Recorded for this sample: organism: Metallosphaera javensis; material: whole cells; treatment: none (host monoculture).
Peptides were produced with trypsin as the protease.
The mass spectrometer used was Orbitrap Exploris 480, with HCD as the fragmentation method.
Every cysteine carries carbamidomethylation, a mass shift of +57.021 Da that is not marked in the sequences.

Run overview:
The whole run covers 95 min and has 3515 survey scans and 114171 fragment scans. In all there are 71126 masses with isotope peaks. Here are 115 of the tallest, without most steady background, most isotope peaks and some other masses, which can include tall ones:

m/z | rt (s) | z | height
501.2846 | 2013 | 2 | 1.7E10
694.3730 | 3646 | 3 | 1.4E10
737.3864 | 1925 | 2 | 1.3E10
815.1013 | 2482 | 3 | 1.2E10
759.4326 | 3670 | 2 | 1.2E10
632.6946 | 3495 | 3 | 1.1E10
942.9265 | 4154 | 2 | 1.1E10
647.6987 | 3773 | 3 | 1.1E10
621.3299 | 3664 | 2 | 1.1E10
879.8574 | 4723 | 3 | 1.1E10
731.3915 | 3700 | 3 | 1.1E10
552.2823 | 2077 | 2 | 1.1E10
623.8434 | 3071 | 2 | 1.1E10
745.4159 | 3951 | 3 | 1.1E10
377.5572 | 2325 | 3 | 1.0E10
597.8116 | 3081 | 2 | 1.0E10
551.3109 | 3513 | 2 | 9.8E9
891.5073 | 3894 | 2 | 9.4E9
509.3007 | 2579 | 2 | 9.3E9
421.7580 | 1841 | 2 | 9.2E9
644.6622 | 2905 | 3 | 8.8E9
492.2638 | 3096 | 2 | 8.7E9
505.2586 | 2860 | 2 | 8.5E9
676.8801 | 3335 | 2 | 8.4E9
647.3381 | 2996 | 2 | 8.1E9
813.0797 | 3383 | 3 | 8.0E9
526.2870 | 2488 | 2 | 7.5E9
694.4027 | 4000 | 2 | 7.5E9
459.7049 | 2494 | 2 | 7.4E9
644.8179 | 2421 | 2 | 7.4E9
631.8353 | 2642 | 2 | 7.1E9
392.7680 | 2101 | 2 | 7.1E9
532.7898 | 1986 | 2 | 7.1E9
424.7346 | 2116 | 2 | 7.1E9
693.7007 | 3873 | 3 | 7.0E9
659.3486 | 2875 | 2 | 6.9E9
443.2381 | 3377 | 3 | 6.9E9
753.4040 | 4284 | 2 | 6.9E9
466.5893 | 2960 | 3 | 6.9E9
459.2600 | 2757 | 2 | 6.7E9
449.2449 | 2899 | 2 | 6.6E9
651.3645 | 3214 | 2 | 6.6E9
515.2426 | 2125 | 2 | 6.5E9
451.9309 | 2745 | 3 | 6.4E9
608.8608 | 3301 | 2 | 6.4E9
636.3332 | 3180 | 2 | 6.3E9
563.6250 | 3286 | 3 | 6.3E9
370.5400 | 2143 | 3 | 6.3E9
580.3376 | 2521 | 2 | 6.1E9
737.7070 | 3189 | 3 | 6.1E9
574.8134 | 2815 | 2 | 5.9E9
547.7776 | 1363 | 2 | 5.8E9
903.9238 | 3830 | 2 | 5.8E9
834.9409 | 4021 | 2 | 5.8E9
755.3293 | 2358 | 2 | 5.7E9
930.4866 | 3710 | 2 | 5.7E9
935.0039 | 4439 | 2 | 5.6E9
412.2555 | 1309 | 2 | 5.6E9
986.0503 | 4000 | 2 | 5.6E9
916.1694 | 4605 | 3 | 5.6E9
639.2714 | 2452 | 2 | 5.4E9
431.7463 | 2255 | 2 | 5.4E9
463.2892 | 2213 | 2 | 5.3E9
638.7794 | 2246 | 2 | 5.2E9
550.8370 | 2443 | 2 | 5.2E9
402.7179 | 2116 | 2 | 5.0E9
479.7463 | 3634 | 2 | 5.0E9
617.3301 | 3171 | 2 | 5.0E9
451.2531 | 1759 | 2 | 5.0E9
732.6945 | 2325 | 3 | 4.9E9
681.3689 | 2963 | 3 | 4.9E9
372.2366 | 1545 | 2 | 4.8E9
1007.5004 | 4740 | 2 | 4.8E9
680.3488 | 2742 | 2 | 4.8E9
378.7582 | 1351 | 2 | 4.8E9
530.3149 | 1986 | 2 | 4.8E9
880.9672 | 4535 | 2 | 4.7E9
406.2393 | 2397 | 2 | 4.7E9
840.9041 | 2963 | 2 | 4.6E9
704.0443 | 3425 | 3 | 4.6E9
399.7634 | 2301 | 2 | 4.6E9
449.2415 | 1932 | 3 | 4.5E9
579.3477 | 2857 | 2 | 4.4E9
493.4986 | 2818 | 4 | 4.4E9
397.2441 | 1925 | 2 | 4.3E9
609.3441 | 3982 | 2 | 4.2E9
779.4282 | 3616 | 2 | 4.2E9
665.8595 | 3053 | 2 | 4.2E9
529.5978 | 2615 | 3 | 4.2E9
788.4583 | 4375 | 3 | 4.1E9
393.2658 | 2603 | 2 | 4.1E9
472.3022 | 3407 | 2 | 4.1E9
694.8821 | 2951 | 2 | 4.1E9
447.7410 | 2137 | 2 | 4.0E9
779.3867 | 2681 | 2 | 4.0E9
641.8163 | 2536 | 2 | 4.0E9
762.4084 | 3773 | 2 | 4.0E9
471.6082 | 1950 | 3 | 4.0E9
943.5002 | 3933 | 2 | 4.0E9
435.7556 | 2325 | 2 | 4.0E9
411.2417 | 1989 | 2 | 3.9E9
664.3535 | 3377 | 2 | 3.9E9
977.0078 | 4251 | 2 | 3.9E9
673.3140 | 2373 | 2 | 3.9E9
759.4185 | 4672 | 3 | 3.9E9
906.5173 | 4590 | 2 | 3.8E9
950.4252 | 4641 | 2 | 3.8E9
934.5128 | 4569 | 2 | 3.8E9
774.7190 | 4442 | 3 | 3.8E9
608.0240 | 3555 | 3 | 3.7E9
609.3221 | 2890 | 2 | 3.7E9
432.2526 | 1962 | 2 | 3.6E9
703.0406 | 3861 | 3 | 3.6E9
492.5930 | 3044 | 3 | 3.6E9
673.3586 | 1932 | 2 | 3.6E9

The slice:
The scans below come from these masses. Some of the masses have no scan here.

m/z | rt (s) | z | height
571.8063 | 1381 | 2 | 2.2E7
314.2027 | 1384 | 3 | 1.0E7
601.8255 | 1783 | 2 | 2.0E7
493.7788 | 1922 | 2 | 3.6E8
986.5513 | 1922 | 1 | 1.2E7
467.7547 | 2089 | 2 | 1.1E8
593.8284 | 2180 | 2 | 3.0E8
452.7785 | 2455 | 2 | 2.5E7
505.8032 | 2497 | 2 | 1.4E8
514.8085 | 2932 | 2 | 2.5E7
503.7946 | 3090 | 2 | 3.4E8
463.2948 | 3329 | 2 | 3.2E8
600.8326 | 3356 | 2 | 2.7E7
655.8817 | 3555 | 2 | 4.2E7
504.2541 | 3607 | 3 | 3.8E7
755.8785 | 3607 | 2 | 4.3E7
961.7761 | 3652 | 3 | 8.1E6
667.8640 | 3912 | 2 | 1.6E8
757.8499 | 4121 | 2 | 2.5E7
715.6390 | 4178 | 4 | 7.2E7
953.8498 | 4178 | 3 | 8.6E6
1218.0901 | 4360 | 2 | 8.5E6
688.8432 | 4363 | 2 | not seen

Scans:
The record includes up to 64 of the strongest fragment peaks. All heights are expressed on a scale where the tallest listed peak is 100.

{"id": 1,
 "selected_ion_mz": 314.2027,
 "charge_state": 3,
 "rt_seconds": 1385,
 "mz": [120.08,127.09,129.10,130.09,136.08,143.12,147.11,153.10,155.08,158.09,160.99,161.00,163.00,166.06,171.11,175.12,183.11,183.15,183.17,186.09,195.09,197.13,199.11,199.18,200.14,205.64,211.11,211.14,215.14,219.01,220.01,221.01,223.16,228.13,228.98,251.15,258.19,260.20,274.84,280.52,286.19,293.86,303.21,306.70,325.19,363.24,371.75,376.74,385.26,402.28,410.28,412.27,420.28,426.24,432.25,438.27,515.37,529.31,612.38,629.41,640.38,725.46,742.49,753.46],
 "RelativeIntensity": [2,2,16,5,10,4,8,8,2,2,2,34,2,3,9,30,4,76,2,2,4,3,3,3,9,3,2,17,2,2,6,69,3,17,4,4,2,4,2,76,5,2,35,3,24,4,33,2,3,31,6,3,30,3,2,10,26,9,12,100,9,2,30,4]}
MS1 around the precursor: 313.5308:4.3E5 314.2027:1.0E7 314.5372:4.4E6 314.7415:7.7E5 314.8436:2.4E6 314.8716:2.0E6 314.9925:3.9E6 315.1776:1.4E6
Plausible peptides:
1. TPINIVKR: high, 99%
Fragment assignments:
- y1, 175.12
- y2, 303.21
- y3, 402.28
- y4, 515.37
- y4++, 258.19
- y5, 629.41
- y6, 742.49
- y6++, 371.75
- y7++, 420.28
- y7+++, 280.52
- b2, 199.11
- b4, 426.24
- y1-NH3, 158.09
- y2-NH3, 286.19
- y3-NH3, 385.26
- y5-NH3, 612.38
- y5-NH3++, 306.70
- y6-NH3, 725.46
- y6-NH3++, 363.24
- a2, 171.11
- internal PI-CO, 183.15
- internal IN-CO, 200.14
- internal PI, 211.14
- internal IN, 228.13
- internal PIN, 325.19
- internal PINI, 438.27

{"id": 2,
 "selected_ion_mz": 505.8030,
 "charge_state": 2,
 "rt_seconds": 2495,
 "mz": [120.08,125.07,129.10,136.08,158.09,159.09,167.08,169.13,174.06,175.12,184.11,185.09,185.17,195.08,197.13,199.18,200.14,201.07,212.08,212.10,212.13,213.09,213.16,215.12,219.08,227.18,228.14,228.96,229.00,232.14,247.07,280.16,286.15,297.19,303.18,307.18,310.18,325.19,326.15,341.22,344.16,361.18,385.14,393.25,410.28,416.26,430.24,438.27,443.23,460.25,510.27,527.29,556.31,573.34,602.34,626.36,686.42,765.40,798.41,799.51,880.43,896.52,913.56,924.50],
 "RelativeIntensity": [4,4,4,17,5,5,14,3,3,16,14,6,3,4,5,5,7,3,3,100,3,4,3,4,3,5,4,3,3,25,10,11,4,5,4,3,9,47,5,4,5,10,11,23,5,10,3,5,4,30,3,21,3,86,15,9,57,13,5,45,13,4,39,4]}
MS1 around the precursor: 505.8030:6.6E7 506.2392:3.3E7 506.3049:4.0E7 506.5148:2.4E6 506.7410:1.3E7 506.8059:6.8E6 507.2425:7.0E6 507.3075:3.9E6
Plausible peptides:
1. PNLIIVEGR: high, 99%
Fragment assignments:
- y1, 175.12
- y2, 232.14
- y3, 361.18
- y4, 460.25
- y5, 573.34
- y6, 686.42
- y7, 799.51
- b2, 212.10
- b3, 325.19
- b4, 438.27
- y1-NH3, 158.09
- y2-NH3, 215.12
- y3-NH3, 344.16
- y4-NH3, 443.23
- y5-NH3, 556.31
- y8-NH3, 896.52
- b2-NH3, 195.08
- b3-H2O, 307.18
- a2, 184.11
- a3, 297.19
- a4, 410.28
- internal IV-CO, 185.17
- internal LI-CO, 199.18
- internal NL-CO, 200.14
- internal IV, 213.16
- internal LI, 227.18
- internal NL, 228.14
- internal NLI, 341.22

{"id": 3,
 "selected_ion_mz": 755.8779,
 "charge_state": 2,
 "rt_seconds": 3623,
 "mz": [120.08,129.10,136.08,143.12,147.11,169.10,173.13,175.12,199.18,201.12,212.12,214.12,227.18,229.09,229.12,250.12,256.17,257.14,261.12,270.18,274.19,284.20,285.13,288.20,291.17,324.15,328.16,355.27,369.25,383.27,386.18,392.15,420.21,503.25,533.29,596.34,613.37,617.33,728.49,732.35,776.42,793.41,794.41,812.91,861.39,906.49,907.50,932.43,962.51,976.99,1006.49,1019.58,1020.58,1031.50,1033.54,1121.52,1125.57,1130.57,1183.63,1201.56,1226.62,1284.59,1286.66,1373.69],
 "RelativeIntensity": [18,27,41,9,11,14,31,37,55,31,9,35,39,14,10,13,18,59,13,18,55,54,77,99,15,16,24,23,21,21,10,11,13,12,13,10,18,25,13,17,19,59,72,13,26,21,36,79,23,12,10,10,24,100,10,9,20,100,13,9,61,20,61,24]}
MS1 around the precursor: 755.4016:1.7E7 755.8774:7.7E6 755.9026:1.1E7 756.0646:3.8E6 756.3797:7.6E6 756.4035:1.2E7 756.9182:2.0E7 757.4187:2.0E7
Plausible peptides:
1. HFTYWYPLDLR: high, 99%
Fragment assignments:
- y1, 175.12
- y2, 288.20
- y5, 613.37
- y6, 776.42
- y7, 962.51
- y8, 1125.57
- y9, 1226.62
- y10, 1373.69
- b2, 285.13
- b3, 386.18
- y5-NH3, 596.34
- a2, 257.14
- imm. F, 120.08
- imm. Y, 136.08
Looks chimeric with: VNNYLLPYLESGK/2 at m/z 755.40, with y1 147.11, b2 214.12, y3 291.17, b3 328.16, y4 420.21, y5 533.29, y7 793.41, y8 906.49, y9 1019.58

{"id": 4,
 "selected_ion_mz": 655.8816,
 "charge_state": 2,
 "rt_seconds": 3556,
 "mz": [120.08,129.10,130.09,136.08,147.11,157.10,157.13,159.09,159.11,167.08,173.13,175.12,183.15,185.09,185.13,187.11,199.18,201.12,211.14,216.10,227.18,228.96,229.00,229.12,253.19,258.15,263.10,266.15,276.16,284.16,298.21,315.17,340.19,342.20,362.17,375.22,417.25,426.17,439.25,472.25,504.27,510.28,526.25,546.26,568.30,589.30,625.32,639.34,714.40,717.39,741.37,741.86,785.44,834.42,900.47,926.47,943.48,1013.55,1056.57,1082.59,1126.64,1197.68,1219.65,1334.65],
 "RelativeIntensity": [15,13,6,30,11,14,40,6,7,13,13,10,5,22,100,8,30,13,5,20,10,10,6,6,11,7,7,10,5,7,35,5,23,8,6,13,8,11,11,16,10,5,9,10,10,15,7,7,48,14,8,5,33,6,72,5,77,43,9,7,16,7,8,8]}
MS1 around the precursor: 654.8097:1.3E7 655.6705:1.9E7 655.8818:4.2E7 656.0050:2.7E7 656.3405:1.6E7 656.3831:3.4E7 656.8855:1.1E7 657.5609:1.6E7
Plausible peptides:
1. IALIDAPLEVEK: high, 99%
Fragment assignments:
- y1, 147.11
- y2, 276.16
- y3, 375.22
- y4, 504.27
- y6, 714.40
- y7, 785.44
- y8, 900.47
- y9, 1013.55
- y10, 1126.64
- y11, 1197.68
- b2, 185.13
- b3, 298.21
- y1-H2O, 129.10
- y1-NH3, 130.09
- y2-H2O, 258.15
- a2, 157.13
- internal PL-CO, 183.15
- internal LI-CO, 199.18
- internal ID-CO, 201.12
- internal PL, 211.14
- internal LI, 227.18
- internal ID, 229.12
- internal PLE, 340.19
- internal LID, 342.20
- internal PLEVE, 568.30

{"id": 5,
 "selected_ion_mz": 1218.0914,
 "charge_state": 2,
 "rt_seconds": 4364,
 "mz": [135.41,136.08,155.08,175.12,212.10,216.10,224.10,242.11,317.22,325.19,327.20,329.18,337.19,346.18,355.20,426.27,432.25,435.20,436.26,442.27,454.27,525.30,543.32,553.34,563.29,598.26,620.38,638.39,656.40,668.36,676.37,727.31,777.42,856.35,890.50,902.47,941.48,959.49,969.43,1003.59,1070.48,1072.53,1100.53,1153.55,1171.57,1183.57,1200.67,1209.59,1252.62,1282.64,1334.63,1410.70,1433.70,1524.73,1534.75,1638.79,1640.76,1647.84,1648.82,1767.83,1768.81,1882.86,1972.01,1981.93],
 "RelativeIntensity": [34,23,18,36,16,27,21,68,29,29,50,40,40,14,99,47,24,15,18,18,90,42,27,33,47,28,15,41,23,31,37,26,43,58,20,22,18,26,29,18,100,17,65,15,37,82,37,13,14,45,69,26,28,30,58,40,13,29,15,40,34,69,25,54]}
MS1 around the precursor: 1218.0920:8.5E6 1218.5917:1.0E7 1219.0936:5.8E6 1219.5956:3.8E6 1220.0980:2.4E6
Plausible peptides:
1. PGSLVVDENNQVITIEEYMER: high, 99%
Fragment assignments:
- y1, 175.12
- y3, 435.20
- y4, 598.26
- y5, 727.31
- y6, 856.35
- y7, 969.43
- y8, 1070.48
- y9, 1183.57
- y10, 1282.64
- y11, 1410.70
- y12, 1524.73
- y13, 1638.79
- y14, 1767.83
- y15, 1882.86
- y16, 1981.93
- b2, 155.08
- b3, 242.11
- b4, 355.20
- b5, 454.27
- b6, 553.34
- b7, 668.36
- b11, 1153.55
- b12, 1252.62
- b3-H2O, 224.10
- b4-H2O, 337.19
- b5-H2O, 436.26
- a4, 327.20
- a5, 426.27
- precursor-NH3++, 1209.59
- internal QVIT, 442.27
- imm. Y, 136.08

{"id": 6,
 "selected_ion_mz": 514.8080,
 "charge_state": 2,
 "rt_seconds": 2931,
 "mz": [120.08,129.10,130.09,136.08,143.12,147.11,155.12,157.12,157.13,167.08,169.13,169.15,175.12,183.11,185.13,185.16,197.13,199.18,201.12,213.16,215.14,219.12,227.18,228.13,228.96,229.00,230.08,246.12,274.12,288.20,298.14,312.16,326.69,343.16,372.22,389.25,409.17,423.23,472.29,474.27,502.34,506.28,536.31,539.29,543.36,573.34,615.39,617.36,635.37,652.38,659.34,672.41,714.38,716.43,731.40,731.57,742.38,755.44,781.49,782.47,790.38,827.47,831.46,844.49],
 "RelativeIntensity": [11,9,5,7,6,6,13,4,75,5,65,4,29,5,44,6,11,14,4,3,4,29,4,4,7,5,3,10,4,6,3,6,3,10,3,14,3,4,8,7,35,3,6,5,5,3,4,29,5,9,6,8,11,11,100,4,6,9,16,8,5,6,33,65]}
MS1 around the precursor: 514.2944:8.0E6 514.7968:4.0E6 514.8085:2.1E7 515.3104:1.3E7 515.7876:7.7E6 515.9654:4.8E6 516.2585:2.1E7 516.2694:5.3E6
Plausible peptides:
1. ALINDITIR: high, 99%
Fragment assignments:
- y1, 175.12
- y2, 288.20
- y3, 389.25
- y4, 502.34
- y5, 617.36
- y6, 731.40
- y7, 844.49
- b2, 185.13
- y3-NH3, 372.22
- y6-NH3, 714.38
- y7-NH3, 827.47
- a2, 157.13
- internal IT-H2O, 197.13
- internal LI-CO, 199.18
- internal IT, 215.14
- internal LI, 227.18
- internal IN, 228.13
- internal ND, 230.08
- internal IND, 343.16

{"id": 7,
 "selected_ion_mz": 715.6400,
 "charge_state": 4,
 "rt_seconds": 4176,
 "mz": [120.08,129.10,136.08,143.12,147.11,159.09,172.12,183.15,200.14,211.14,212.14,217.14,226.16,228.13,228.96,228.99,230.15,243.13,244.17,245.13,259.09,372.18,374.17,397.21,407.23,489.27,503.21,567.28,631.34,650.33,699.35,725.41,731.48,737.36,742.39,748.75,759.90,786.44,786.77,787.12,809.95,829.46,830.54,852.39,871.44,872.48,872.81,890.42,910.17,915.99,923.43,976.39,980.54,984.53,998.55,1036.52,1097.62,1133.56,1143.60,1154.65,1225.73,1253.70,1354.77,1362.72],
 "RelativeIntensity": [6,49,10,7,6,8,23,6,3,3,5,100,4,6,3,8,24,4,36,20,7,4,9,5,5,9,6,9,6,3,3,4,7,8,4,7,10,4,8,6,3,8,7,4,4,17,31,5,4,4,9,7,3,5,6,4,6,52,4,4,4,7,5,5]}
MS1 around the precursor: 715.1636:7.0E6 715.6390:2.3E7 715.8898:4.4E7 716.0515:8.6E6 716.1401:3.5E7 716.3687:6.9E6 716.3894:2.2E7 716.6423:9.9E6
Plausible peptides:
1. MIEELASK(me)LGGVVGVTKPLADSGWYPK: medium, 80%
Fragment assignments:
- y1, 147.11
- y2, 244.17
- y3, 407.23
- y5, 650.33
- y6, 737.36
- y7, 852.39
- y8, 923.43
- y9, 1036.52
- y10, 1133.56
- y10++, 567.28
- y11++, 631.34
- y12, 1362.72
- y14++, 759.90
- y18++, 915.99
- y22+++, 748.75
- y23+++, 786.44
- y24+++, 829.46
- y25+++, 872.48
- y26+++, 910.17
- b2, 245.13
- b3, 374.17
- b4, 503.21
- b11, 1143.60
- b25+++, 872.81
- y1-H2O, 129.10
- y2-H2O, 226.16
- a2, 217.14
- internal PL-CO, 183.15
- internal PL, 211.14
- internal SK(me)-H2O, 212.14
- internal LGG, 228.13
- internal SK(me), 230.15
- internal IE, 243.13
- internal EE, 259.09
- internal IEE, 372.18
- internal PLAD, 397.21
- imm. Y, 136.08
- imm. W, 159.09
- y23+++ isotope, 786.77

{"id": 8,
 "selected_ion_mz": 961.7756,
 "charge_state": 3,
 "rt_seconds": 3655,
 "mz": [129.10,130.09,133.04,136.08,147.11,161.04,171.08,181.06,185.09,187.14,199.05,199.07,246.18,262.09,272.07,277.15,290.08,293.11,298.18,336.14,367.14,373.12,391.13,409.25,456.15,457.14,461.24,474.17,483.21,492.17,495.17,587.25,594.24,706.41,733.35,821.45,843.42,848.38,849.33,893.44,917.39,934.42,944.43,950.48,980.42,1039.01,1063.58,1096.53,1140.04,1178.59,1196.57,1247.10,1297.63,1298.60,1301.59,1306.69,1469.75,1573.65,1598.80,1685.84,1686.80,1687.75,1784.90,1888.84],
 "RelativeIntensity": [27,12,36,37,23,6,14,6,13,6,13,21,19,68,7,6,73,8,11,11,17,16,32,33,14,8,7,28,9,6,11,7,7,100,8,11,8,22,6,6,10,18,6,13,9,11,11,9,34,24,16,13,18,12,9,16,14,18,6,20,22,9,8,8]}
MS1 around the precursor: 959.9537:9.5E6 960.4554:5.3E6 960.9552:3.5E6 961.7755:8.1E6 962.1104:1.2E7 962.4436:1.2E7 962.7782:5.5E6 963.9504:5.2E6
Plausible peptides:
1. CETTLSDYEVSEYKDIEDPSIYVK: high, 99%
Fragment assignments:
- y1, 147.11
- y2, 246.18
- y3, 409.25
- y6, 706.41
- y7, 821.45
- y8, 950.48
- y9, 1063.58
- y10, 1178.59
- y11, 1306.69
- y12, 1469.75
- y13, 1598.80
- y14, 1685.84
- y14++, 843.42
- y15, 1784.90
- y17++, 1039.01
- y18++, 1096.53
- y19++, 1140.04
- y20++, 1196.57
- y21++, 1247.10
- y22++, 1297.63
- b2, 290.08
- b3, 391.13
- b4, 492.17
- y1-H2O, 129.10
- y1-NH3, 130.09
- b2-H2O, 272.07
- b3-H2O, 373.12
- b4-H2O, 474.17
- b5-H2O, 587.25
- a1, 133.04
- a2, 262.09
- internal PS, 185.09
- internal IY, 277.15
- internal YE, 293.11
- internal PSI, 298.18
- internal PSIY, 461.24
- internal SDYE, 495.17
- imm. Y, 136.08

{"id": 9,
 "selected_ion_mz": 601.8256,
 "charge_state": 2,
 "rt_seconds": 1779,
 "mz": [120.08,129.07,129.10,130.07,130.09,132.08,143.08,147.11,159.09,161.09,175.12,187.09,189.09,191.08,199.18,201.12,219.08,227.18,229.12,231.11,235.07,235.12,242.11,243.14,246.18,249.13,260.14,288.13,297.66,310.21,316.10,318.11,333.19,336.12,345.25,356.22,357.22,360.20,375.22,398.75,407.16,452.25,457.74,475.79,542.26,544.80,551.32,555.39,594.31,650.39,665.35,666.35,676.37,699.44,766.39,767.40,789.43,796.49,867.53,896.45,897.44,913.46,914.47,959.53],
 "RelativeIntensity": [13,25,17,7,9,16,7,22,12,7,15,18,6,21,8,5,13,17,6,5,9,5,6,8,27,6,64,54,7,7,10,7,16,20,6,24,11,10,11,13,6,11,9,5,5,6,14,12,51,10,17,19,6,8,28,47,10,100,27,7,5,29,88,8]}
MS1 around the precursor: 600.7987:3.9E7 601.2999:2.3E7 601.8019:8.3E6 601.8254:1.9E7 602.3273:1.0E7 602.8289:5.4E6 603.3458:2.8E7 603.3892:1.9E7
Plausible peptides:
1. TSM(ox)APGSPIVVK: high, 99%
Fragment assignments:
- y1, 147.11
- y2, 246.18
- y3, 345.25
- y5, 555.39
- y7, 699.44
- y8, 796.49
- y8++, 398.75
- y9, 867.53
- b2, 189.09
- b3, 336.12
- b4, 407.16
- y1-H2O, 129.10
- y1-NH3, 130.09
- b3-H2O, 318.11
- a2, 161.09
- internal PGS, 242.11
- internal PIV, 310.21
- internal PGSPI, 452.25
- internal PGSPIV, 551.32
Looks chimeric with: TWFTAPHGAGR/2 at m/z 600.80, with y1 175.12, b2 288.13, y4 360.20, y6 594.31, y7 665.35, y8 766.39, y9 913.46

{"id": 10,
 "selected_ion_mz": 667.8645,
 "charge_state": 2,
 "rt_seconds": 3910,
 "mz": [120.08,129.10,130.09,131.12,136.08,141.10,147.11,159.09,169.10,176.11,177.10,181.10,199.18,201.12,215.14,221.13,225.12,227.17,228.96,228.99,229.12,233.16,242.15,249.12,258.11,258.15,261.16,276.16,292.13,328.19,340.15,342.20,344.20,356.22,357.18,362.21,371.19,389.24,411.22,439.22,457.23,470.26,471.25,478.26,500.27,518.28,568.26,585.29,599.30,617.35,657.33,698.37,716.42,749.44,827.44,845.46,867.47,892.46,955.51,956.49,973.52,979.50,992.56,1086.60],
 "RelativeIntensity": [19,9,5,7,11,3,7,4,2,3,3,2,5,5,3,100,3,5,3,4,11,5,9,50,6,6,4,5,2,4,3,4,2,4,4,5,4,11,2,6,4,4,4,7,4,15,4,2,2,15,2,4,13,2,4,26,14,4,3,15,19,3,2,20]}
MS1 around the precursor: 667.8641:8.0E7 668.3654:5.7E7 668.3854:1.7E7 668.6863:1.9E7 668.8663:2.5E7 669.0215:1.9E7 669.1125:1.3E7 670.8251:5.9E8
Plausible peptides:
1. TFLQEVVELEK: high, 99%
Fragment assignments:
- y1, 147.11
- y2, 276.16
- y3, 389.24
- y4, 518.28
- y5, 617.35
- y6, 716.42
- y7, 845.46
- y8, 973.52
- y9, 1086.60
- b2, 249.12
- b3, 362.21
- y1-H2O, 129.10
- y1-NH3, 130.09
- y2-H2O, 258.15
- y4-H2O, 500.27
- y7-H2O, 827.44
- y8-H2O, 955.51
- y8-NH3, 956.49
- y8-H2O++, 478.26
- b3-H2O, 344.20
- a2, 221.13
- internal EV-CO, 201.12
- internal EV, 229.12
- internal FL-CO, 233.16
- internal LQ, 242.15
- internal QE, 258.11
- internal FL, 261.16
- internal EVV, 328.19
- internal VEL, 342.20
- internal QEV, 357.18
- internal LQE, 371.19
- internal EVVE, 457.23
- internal LQEV, 470.26
- internal VELE, 471.25
- imm. F, 120.08

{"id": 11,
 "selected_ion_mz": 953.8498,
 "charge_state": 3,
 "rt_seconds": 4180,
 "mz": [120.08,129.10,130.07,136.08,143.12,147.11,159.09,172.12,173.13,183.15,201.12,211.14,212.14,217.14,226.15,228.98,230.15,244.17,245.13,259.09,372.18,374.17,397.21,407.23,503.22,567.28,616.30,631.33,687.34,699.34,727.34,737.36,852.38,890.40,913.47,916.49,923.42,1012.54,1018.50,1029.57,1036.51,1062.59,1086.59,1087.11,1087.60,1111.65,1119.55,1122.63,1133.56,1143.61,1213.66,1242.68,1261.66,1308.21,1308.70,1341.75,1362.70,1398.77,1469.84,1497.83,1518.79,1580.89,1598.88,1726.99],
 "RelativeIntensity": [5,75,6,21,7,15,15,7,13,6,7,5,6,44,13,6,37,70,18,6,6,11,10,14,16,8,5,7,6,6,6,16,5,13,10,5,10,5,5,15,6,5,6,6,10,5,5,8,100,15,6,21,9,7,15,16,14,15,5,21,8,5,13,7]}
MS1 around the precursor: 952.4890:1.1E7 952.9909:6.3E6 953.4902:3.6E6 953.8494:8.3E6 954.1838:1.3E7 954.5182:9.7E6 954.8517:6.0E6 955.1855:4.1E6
Plausible peptides:
1. MIEELASK(me)LGGVVGVTKPLADSGWYPK: fairly high, 85%
Fragment assignments:
- y1, 147.11
- y2, 244.17
- y3, 407.23
- y6, 737.36
- y7, 852.38
- y8, 923.42
- y9, 1036.51
- y10, 1133.56
- y10++, 567.28
- y11, 1261.66
- y11++, 631.33
- y12, 1362.70
- y14, 1518.79
- y21++, 1087.11
- y22++, 1122.63
- y25++, 1308.21
- b2, 245.13
- b3, 374.17
- b4, 503.22
- b5, 616.30
- b6, 687.34
- b8, 916.49
- b9, 1029.57
- b10, 1086.59
- b11, 1143.61
- b12, 1242.68
- b13, 1341.75
- b14, 1398.77
- b15, 1497.83
- b16, 1598.88
- b17, 1726.99
- b25++, 1308.70
- y1-H2O, 129.10
- y2-H2O, 226.15
- y9-H2O, 1018.50
- b9-NH3, 1012.54
- b16-H2O, 1580.89
- a2, 217.14
- a15, 1469.84
- internal VT-CO, 173.13
- internal PL-CO, 183.15
- internal VT, 201.12
- internal PL, 211.14
- internal SK(me)-H2O, 212.14
- internal SK(me), 230.15
- internal EE, 259.09
- internal IEE, 372.18
- internal PLAD, 397.21
- imm. Y, 136.08
- imm. W, 159.09

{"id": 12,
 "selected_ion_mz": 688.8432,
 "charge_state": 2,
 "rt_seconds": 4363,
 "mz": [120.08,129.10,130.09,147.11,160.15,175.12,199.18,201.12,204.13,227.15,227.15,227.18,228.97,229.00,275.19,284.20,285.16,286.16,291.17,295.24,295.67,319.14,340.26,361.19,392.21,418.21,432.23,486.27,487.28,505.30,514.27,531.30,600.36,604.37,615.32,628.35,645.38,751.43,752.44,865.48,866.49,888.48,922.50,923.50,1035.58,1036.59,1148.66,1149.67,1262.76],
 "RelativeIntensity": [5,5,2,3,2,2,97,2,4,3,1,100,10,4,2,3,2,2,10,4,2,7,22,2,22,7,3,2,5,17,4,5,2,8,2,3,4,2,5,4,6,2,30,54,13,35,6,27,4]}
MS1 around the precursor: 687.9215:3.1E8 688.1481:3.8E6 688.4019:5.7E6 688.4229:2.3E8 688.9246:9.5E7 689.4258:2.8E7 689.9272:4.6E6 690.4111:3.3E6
Plausible peptides: unassigned
Part of the spectrum fits: LLLIGNFVLTSGK/2 at m/z 687.92, with y1 147.11, y2 204.13, b2 227.18, y3 291.17, b3 340.26, y4 392.21, y5 505.30, y6 604.37, y7 751.43, y8 865.48, y9 922.50, y10 1035.58

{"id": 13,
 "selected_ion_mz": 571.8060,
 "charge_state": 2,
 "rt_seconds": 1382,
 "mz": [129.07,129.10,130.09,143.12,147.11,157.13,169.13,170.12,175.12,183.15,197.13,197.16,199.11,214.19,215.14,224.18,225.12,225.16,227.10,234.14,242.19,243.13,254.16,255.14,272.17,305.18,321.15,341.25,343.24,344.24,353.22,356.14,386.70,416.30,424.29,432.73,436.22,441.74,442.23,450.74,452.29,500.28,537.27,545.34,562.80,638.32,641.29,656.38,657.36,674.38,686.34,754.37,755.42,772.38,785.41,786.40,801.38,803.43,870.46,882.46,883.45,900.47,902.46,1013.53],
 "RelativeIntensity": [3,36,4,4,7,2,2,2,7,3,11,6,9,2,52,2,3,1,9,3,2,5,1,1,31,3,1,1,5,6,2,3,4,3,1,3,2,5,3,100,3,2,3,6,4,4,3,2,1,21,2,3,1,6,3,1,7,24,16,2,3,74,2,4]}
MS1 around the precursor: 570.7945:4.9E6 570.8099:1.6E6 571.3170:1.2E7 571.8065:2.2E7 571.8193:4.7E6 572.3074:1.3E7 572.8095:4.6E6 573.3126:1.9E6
Plausible peptides:
1. EIPEEER(me)VK: medium, 75%
2. EIPEEE(me)RVK: very low, 5%
Positional isomers that this scan does not fully resolve.
Fragment assignments, assuming the first:
- y1, 147.11
- y3, 416.30
- y4, 545.34
- y5, 674.38
- y6, 803.43
- y7, 900.47
- y7++, 450.74
- b2, 243.13
- y1-H2O, 129.10
- y1-NH3, 130.09
- y5-H2O, 656.38
- y6-H2O, 785.41
- y6-NH3, 786.40
- y7-NH3, 883.45
- y7-H2O++, 441.74
- y7-NH3++, 442.23
- b2-H2O, 225.12
- a2, 215.14
- precursor-H2O++, 562.80
- internal PE-CO, 199.11
- internal PE, 227.10
- internal PEE, 356.14
- internal PEEER(me)V, 754.37

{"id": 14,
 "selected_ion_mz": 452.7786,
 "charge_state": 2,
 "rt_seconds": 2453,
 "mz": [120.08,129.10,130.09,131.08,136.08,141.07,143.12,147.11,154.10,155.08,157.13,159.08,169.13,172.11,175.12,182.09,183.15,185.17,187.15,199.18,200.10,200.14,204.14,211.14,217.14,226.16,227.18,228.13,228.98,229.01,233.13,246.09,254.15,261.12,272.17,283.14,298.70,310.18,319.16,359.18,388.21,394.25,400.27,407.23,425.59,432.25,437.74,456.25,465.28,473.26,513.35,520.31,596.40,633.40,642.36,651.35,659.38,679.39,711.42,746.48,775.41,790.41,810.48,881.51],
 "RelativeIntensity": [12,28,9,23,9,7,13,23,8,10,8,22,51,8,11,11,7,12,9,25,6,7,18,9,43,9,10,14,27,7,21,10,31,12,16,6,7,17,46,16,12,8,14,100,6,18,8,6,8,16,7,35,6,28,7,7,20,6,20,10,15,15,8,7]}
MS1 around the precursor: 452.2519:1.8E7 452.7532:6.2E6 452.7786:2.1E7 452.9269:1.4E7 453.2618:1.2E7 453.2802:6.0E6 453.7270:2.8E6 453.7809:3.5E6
Plausible peptides:
1. GTIILPYK: high, 98%
Fragment assignments:
- y1, 147.11
- y2, 310.18
- y3, 407.23
- y4, 520.31
- y5, 633.40
- y6, 746.48
- b2, 159.08
- y1-H2O, 129.10
- y1-NH3, 130.09
- b2-H2O, 141.07
- b3-H2O, 254.15
- a2, 131.08
- imm. Y, 136.08

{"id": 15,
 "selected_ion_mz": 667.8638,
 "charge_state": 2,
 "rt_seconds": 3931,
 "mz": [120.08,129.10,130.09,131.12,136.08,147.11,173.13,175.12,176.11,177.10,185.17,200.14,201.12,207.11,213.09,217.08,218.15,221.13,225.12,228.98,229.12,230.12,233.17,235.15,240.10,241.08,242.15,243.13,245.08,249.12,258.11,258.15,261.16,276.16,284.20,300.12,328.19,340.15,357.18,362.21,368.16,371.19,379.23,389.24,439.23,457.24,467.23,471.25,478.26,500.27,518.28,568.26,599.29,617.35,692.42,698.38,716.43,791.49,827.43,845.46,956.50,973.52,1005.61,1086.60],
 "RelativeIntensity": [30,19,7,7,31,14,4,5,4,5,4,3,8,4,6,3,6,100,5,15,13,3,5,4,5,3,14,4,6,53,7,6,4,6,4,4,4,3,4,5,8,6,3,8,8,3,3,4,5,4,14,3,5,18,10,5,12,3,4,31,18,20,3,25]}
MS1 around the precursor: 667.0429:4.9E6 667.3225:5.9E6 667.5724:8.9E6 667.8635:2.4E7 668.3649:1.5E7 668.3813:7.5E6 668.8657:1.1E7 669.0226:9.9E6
The same precursor as scan 10 and at about the same time. Recurring here: scan 10's y1, y2, y3, y4, y5, y7, y8 and y9.
Plausible peptides:
1. TFLQEVVELEK: high, 99%
Fragment assignments:
- y1, 147.11
- y2, 276.16
- y3, 389.24
- y4, 518.28
- y5, 617.35
- y7, 845.46
- y8, 973.52
- y9, 1086.60
- b2, 249.12
- b3, 362.21
- y1-H2O, 129.10
- y1-NH3, 130.09
- y2-H2O, 258.15
- y4-H2O, 500.27
- y8-NH3, 956.50
- y8-H2O++, 478.26
- a2, 221.13
- internal EV-CO, 201.12
- internal EL-H2O, 225.12
- internal EV, 229.12
- internal FL-CO, 233.17
- internal QE-H2O, 240.10
- internal LQ, 242.15
- internal EL, 243.13
- internal QE, 258.11
- internal FL, 261.16
- internal EVV, 328.19
- internal QEV, 357.18
- internal LQE, 371.19
- internal VELE, 471.25
- imm. F, 120.08

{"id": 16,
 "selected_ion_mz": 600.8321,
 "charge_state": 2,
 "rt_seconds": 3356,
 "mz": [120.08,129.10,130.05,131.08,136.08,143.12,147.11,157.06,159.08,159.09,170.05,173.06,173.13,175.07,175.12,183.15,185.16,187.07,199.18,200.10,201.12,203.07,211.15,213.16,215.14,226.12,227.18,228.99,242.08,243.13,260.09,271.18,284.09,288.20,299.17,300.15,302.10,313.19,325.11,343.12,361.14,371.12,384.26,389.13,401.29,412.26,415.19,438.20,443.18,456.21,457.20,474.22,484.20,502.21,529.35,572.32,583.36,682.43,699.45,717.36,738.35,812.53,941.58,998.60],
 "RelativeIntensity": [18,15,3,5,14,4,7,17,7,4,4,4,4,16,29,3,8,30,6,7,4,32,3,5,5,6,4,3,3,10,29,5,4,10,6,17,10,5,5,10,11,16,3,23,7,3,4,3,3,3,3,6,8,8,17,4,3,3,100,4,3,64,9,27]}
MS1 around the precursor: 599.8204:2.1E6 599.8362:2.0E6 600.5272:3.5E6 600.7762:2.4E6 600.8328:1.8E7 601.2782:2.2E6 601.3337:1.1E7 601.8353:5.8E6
Plausible peptides:
1. SDGELVAQILR: high, 99%
Fragment assignments:
- y1, 175.12
- y2, 288.20
- y3, 401.29
- y4, 529.35
- y6, 699.45
- y7, 812.53
- y8, 941.58
- y9, 998.60
- b2, 203.07
- b3, 260.09
- b4, 389.13
- b5, 502.21
- y2-NH3, 271.18
- y3-NH3, 384.26
- y5-NH3, 583.36
- y6-NH3, 682.43
- b3-H2O, 242.08
- b4-H2O, 371.12
- b5-H2O, 484.20
- a2, 175.07
- a4, 361.14
- a5, 474.22
- internal GE-CO, 159.08
- internal DG, 173.06
- internal LV-CO, 185.16
- internal GE, 187.07
- internal IL-CO, 199.18
- internal AQ, 200.10
- internal LV, 213.16
- internal EL-CO, 215.14
- internal IL, 227.18
- internal EL, 243.13
- internal DGE-H2O, 284.09
- internal VAQ, 299.17
- internal GEL, 300.15
- internal DGE, 302.10
- internal AQI, 313.19
- internal DGEL, 415.19

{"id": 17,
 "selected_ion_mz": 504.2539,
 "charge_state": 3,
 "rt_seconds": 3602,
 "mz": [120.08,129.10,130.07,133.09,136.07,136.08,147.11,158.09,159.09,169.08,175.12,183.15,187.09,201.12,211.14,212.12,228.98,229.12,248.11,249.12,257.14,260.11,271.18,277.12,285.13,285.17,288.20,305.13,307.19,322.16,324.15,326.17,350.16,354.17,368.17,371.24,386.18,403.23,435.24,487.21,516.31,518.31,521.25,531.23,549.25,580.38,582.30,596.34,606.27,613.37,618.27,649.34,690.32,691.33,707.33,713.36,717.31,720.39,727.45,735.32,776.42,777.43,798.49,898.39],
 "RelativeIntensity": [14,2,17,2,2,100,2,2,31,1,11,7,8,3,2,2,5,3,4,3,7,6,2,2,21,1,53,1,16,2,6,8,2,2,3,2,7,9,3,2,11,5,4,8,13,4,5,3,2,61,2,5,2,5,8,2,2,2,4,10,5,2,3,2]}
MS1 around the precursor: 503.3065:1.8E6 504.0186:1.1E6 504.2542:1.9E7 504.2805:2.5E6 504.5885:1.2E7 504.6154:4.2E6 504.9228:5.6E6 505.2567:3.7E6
The same neutral mass as scan 3, in a different charge state and at about the same time. The peaks in common include that scan's b2, b3, y1, y2, y5 and y6.
Plausible peptides:
1. HFTYWYPLDLR: high, 99%
Fragment assignments:
- y1, 175.12
- y2, 288.20
- y3, 403.23
- y4, 516.31
- y5, 613.37
- y5++, 307.19
- y6, 776.42
- b2, 285.13
- b3, 386.18
- b4, 549.25
- b5, 735.32
- b5++, 368.17
- b6, 898.39
- y1-NH3, 158.09
- y2-NH3, 271.18
- y5-NH3, 596.34
- b4-H2O, 531.23
- b5-H2O, 717.31
- a2, 257.14
- a4, 521.25
- a5, 707.33
- internal PL-CO, 183.15
- internal LD-CO, 201.12
- internal PL, 211.14
- internal LD, 229.12
- internal FT, 249.12
- internal PLD, 326.17
- imm. F, 120.08
- imm. Y, 136.08
- imm. W, 159.09
Looks chimeric with: KPVVVGFAMFLM(ox)R/3 at m/z 504.28, with y2 322.16, y3 435.24, b6 580.38, y4 582.30, b7 727.45, b8 798.49

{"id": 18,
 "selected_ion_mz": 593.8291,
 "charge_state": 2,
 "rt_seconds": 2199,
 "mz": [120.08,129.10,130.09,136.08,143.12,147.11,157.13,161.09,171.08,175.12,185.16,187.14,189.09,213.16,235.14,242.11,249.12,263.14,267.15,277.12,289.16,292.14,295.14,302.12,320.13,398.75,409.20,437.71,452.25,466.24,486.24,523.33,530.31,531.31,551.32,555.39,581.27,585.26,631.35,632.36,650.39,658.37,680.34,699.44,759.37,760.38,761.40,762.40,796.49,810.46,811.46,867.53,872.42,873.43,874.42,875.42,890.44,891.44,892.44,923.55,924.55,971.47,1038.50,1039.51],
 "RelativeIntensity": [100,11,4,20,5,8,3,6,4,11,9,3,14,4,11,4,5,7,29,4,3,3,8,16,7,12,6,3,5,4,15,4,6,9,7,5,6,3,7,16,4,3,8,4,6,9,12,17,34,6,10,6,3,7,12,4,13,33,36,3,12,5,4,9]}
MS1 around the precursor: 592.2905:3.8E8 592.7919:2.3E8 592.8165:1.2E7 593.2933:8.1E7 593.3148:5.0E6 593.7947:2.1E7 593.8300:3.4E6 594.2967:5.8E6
Compared with scan 9, this peptide measures about 15.99 Da lighter. Shared peaks include that scan's b2, y1, y5, y7, y8, y8++ and y9. Moved by the same mass: that scan's b3 to 320.13.
Plausible peptides:
1. TSMAPGSPIVVK: high, 99%
Fragment assignments:
- y1, 147.11
- y5, 555.39
- y7, 699.44
- y8, 796.49
- y8++, 398.75
- y9, 867.53
- b2, 189.09
- b3, 320.13
- y1-H2O, 129.10
- y1-NH3, 130.09
- b2-H2O, 171.08
- b3-H2O, 302.12
- a2, 161.09
- a3, 292.14

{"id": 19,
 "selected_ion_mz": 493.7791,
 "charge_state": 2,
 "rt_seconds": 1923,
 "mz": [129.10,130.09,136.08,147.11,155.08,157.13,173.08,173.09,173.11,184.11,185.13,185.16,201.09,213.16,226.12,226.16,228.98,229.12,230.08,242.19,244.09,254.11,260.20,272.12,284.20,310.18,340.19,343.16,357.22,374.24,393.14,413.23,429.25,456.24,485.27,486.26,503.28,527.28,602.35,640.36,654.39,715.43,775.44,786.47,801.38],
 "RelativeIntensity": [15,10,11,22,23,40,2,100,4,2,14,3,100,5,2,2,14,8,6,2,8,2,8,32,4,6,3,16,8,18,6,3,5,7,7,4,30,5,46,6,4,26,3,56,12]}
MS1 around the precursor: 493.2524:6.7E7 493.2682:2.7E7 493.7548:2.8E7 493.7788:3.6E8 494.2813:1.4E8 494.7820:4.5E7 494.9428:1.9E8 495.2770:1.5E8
Plausible peptides:
1. AEALVENLK: high, 99%
Fragment assignments:
- y1, 147.11
- y2, 260.20
- y3, 374.24
- y4, 503.28
- y5, 602.35
- y6, 715.43
- y7, 786.47
- b2, 201.09
- b3, 272.12
- y1-H2O, 129.10
- y1-NH3, 130.09
- y2-H2O, 242.19
- y3-NH3, 357.22
- b3-H2O, 254.11
- a2, 173.09
- precursor-NH3++, 485.27
- internal AL-CO, 157.13
- internal AL, 185.13
- internal LV-CO, 185.16
- internal LV, 213.16
- internal VE, 229.12
- internal EN, 244.09
- internal ALV, 284.20
- internal VEN, 343.16
- internal LVEN, 456.24

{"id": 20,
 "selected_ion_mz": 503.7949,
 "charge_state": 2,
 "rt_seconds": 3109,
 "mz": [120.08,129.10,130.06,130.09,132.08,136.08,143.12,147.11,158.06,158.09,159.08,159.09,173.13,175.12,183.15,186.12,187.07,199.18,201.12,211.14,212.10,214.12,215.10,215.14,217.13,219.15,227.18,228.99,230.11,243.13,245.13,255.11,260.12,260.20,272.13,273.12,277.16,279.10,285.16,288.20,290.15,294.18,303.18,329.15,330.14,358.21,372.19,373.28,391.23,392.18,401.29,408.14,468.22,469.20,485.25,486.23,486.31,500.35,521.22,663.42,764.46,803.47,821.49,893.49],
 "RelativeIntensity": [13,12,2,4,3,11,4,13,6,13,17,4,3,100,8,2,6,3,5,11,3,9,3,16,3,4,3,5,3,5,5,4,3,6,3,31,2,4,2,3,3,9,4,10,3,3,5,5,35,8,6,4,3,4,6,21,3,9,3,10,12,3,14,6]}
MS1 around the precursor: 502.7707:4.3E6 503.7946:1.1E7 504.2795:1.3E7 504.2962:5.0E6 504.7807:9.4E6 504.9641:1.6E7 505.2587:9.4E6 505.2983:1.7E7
Plausible peptides:
1. LEDYILLK: high, 99%
Fragment assignments:
- y1, 147.11
- y2, 260.20
- y3, 373.28
- y6, 764.46
- y7, 893.49
- b2, 243.13
- b4, 521.22
- y1-H2O, 129.10
- y1-NH3, 130.09
- a2, 215.14
- imm. Y, 136.08

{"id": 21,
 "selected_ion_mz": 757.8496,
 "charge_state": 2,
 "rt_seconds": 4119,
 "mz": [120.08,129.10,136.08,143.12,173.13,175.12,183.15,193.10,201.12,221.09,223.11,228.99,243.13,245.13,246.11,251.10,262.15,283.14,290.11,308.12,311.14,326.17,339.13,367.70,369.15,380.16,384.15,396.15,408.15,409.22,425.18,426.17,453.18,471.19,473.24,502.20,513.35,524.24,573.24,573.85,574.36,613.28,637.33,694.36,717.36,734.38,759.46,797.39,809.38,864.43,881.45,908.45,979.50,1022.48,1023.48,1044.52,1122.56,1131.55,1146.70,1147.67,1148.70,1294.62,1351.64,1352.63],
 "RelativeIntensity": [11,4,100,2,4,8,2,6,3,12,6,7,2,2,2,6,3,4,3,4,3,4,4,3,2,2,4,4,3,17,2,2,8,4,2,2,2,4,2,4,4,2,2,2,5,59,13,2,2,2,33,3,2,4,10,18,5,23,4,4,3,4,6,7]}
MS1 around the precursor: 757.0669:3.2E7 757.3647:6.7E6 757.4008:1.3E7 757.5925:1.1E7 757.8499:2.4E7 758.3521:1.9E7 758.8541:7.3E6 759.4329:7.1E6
Plausible peptides:
1. YGYSYFPLDFSR: high, 99%
Fragment assignments:
- y1, 175.12
- y2, 262.15
- y3, 409.22
- y4, 524.24
- y5, 637.33
- y6, 734.38
- y6++, 367.70
- y7, 881.45
- y8, 1044.52
- y9, 1131.55
- y11, 1351.64
- b2, 221.09
- b3, 384.15
- b4, 471.19
- y2-NH3, 245.13
- y6-NH3, 717.36
- y7-NH3, 864.43
- b4-H2O, 453.18
- a2, 193.10
- internal YS-CO, 223.11
- internal YS, 251.10
- internal YF-CO, 283.14
- internal GYS-H2O, 290.11
- internal GYS, 308.12
- internal YF, 311.14
- internal PLD, 326.17
- internal FPLD, 473.24
- imm. F, 120.08
- imm. Y, 136.08

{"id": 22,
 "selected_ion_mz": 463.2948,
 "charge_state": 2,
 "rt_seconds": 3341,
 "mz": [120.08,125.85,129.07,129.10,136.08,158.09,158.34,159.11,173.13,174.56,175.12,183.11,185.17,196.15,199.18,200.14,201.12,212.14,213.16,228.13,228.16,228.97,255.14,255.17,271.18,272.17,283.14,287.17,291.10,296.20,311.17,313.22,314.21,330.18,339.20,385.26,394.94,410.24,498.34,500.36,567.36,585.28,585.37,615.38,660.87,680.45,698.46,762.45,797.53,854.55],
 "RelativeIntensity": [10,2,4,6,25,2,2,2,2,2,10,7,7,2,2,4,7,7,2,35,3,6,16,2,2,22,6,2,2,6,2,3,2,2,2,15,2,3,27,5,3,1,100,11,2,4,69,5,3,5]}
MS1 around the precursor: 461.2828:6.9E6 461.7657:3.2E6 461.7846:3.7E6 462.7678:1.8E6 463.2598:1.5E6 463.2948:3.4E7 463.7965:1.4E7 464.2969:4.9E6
Plausible peptides: no peptide assigned

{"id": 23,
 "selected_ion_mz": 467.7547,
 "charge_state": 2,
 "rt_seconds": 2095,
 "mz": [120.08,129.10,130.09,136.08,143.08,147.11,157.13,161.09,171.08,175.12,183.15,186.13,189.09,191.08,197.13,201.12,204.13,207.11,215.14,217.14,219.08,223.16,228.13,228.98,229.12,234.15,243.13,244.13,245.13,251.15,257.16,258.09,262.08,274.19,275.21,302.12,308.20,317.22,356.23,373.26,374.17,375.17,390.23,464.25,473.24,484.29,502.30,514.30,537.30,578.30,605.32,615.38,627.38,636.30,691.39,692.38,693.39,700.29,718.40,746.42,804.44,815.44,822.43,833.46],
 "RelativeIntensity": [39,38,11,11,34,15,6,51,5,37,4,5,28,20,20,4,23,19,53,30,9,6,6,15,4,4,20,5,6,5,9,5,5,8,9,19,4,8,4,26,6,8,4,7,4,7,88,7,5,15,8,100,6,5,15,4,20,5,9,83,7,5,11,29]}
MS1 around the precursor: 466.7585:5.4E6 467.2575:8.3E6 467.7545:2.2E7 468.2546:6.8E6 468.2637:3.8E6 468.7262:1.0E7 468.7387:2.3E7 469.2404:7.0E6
Plausible peptides:
1. TSMIEVVR: high, 99%
Fragment assignments:
- y1, 175.12
- y2, 274.19
- y3, 373.26
- y4, 502.30
- y5, 615.38
- y5++, 308.20
- y6, 746.42
- y7, 833.46
- b2, 189.09
- y2-NH3, 257.16
- y3-NH3, 356.23
- y4-H2O, 484.29
- y7-H2O, 815.44
- b2-H2O, 171.08
- b3-H2O, 302.12
- a2, 161.09
- internal SM-CO, 191.08
- internal EV-CO, 201.12
- internal IE-CO, 215.14
- internal MI-CO, 217.14
- internal SM, 219.08
- internal EV, 229.12
- internal IE, 243.13
- internal MI, 245.13
- internal MIE, 374.17
- internal MIEV, 473.24

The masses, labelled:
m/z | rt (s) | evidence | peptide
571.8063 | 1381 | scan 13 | EIPEEER(me)VK (site uncertain)
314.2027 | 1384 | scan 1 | TPINIVKR
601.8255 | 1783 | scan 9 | TSM(ox)APGSPIVVK
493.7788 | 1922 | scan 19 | AEALVENLK
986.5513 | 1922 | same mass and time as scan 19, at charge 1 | AEALVENLK
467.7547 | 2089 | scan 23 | TSMIEVVR
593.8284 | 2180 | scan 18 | TSMAPGSPIVVK
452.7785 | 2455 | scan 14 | GTIILPYK
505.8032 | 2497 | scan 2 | PNLIIVEGR
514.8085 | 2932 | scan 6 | ALINDITIR
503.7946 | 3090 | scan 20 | LEDYILLK
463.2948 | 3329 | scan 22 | unassigned
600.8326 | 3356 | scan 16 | SDGELVAQILR
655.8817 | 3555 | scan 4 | IALIDAPLEVEK
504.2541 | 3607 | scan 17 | HFTYWYPLDLR
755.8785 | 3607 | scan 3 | HFTYWYPLDLR
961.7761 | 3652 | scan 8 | CETTLSDYEVSEYKDIEDPSIYVK
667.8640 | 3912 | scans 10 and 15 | TFLQEVVELEK
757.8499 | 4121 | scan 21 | YGYSYFPLDFSR
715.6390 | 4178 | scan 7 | MIEELASK(me)LGGVVGVTKPLADSGWYPK (uncertain)
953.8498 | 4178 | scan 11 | MIEELASK(me)LGGVVGVTKPLADSGWYPK
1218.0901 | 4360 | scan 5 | PGSLVVDENNQVITIEEYMER
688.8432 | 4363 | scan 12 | unassigned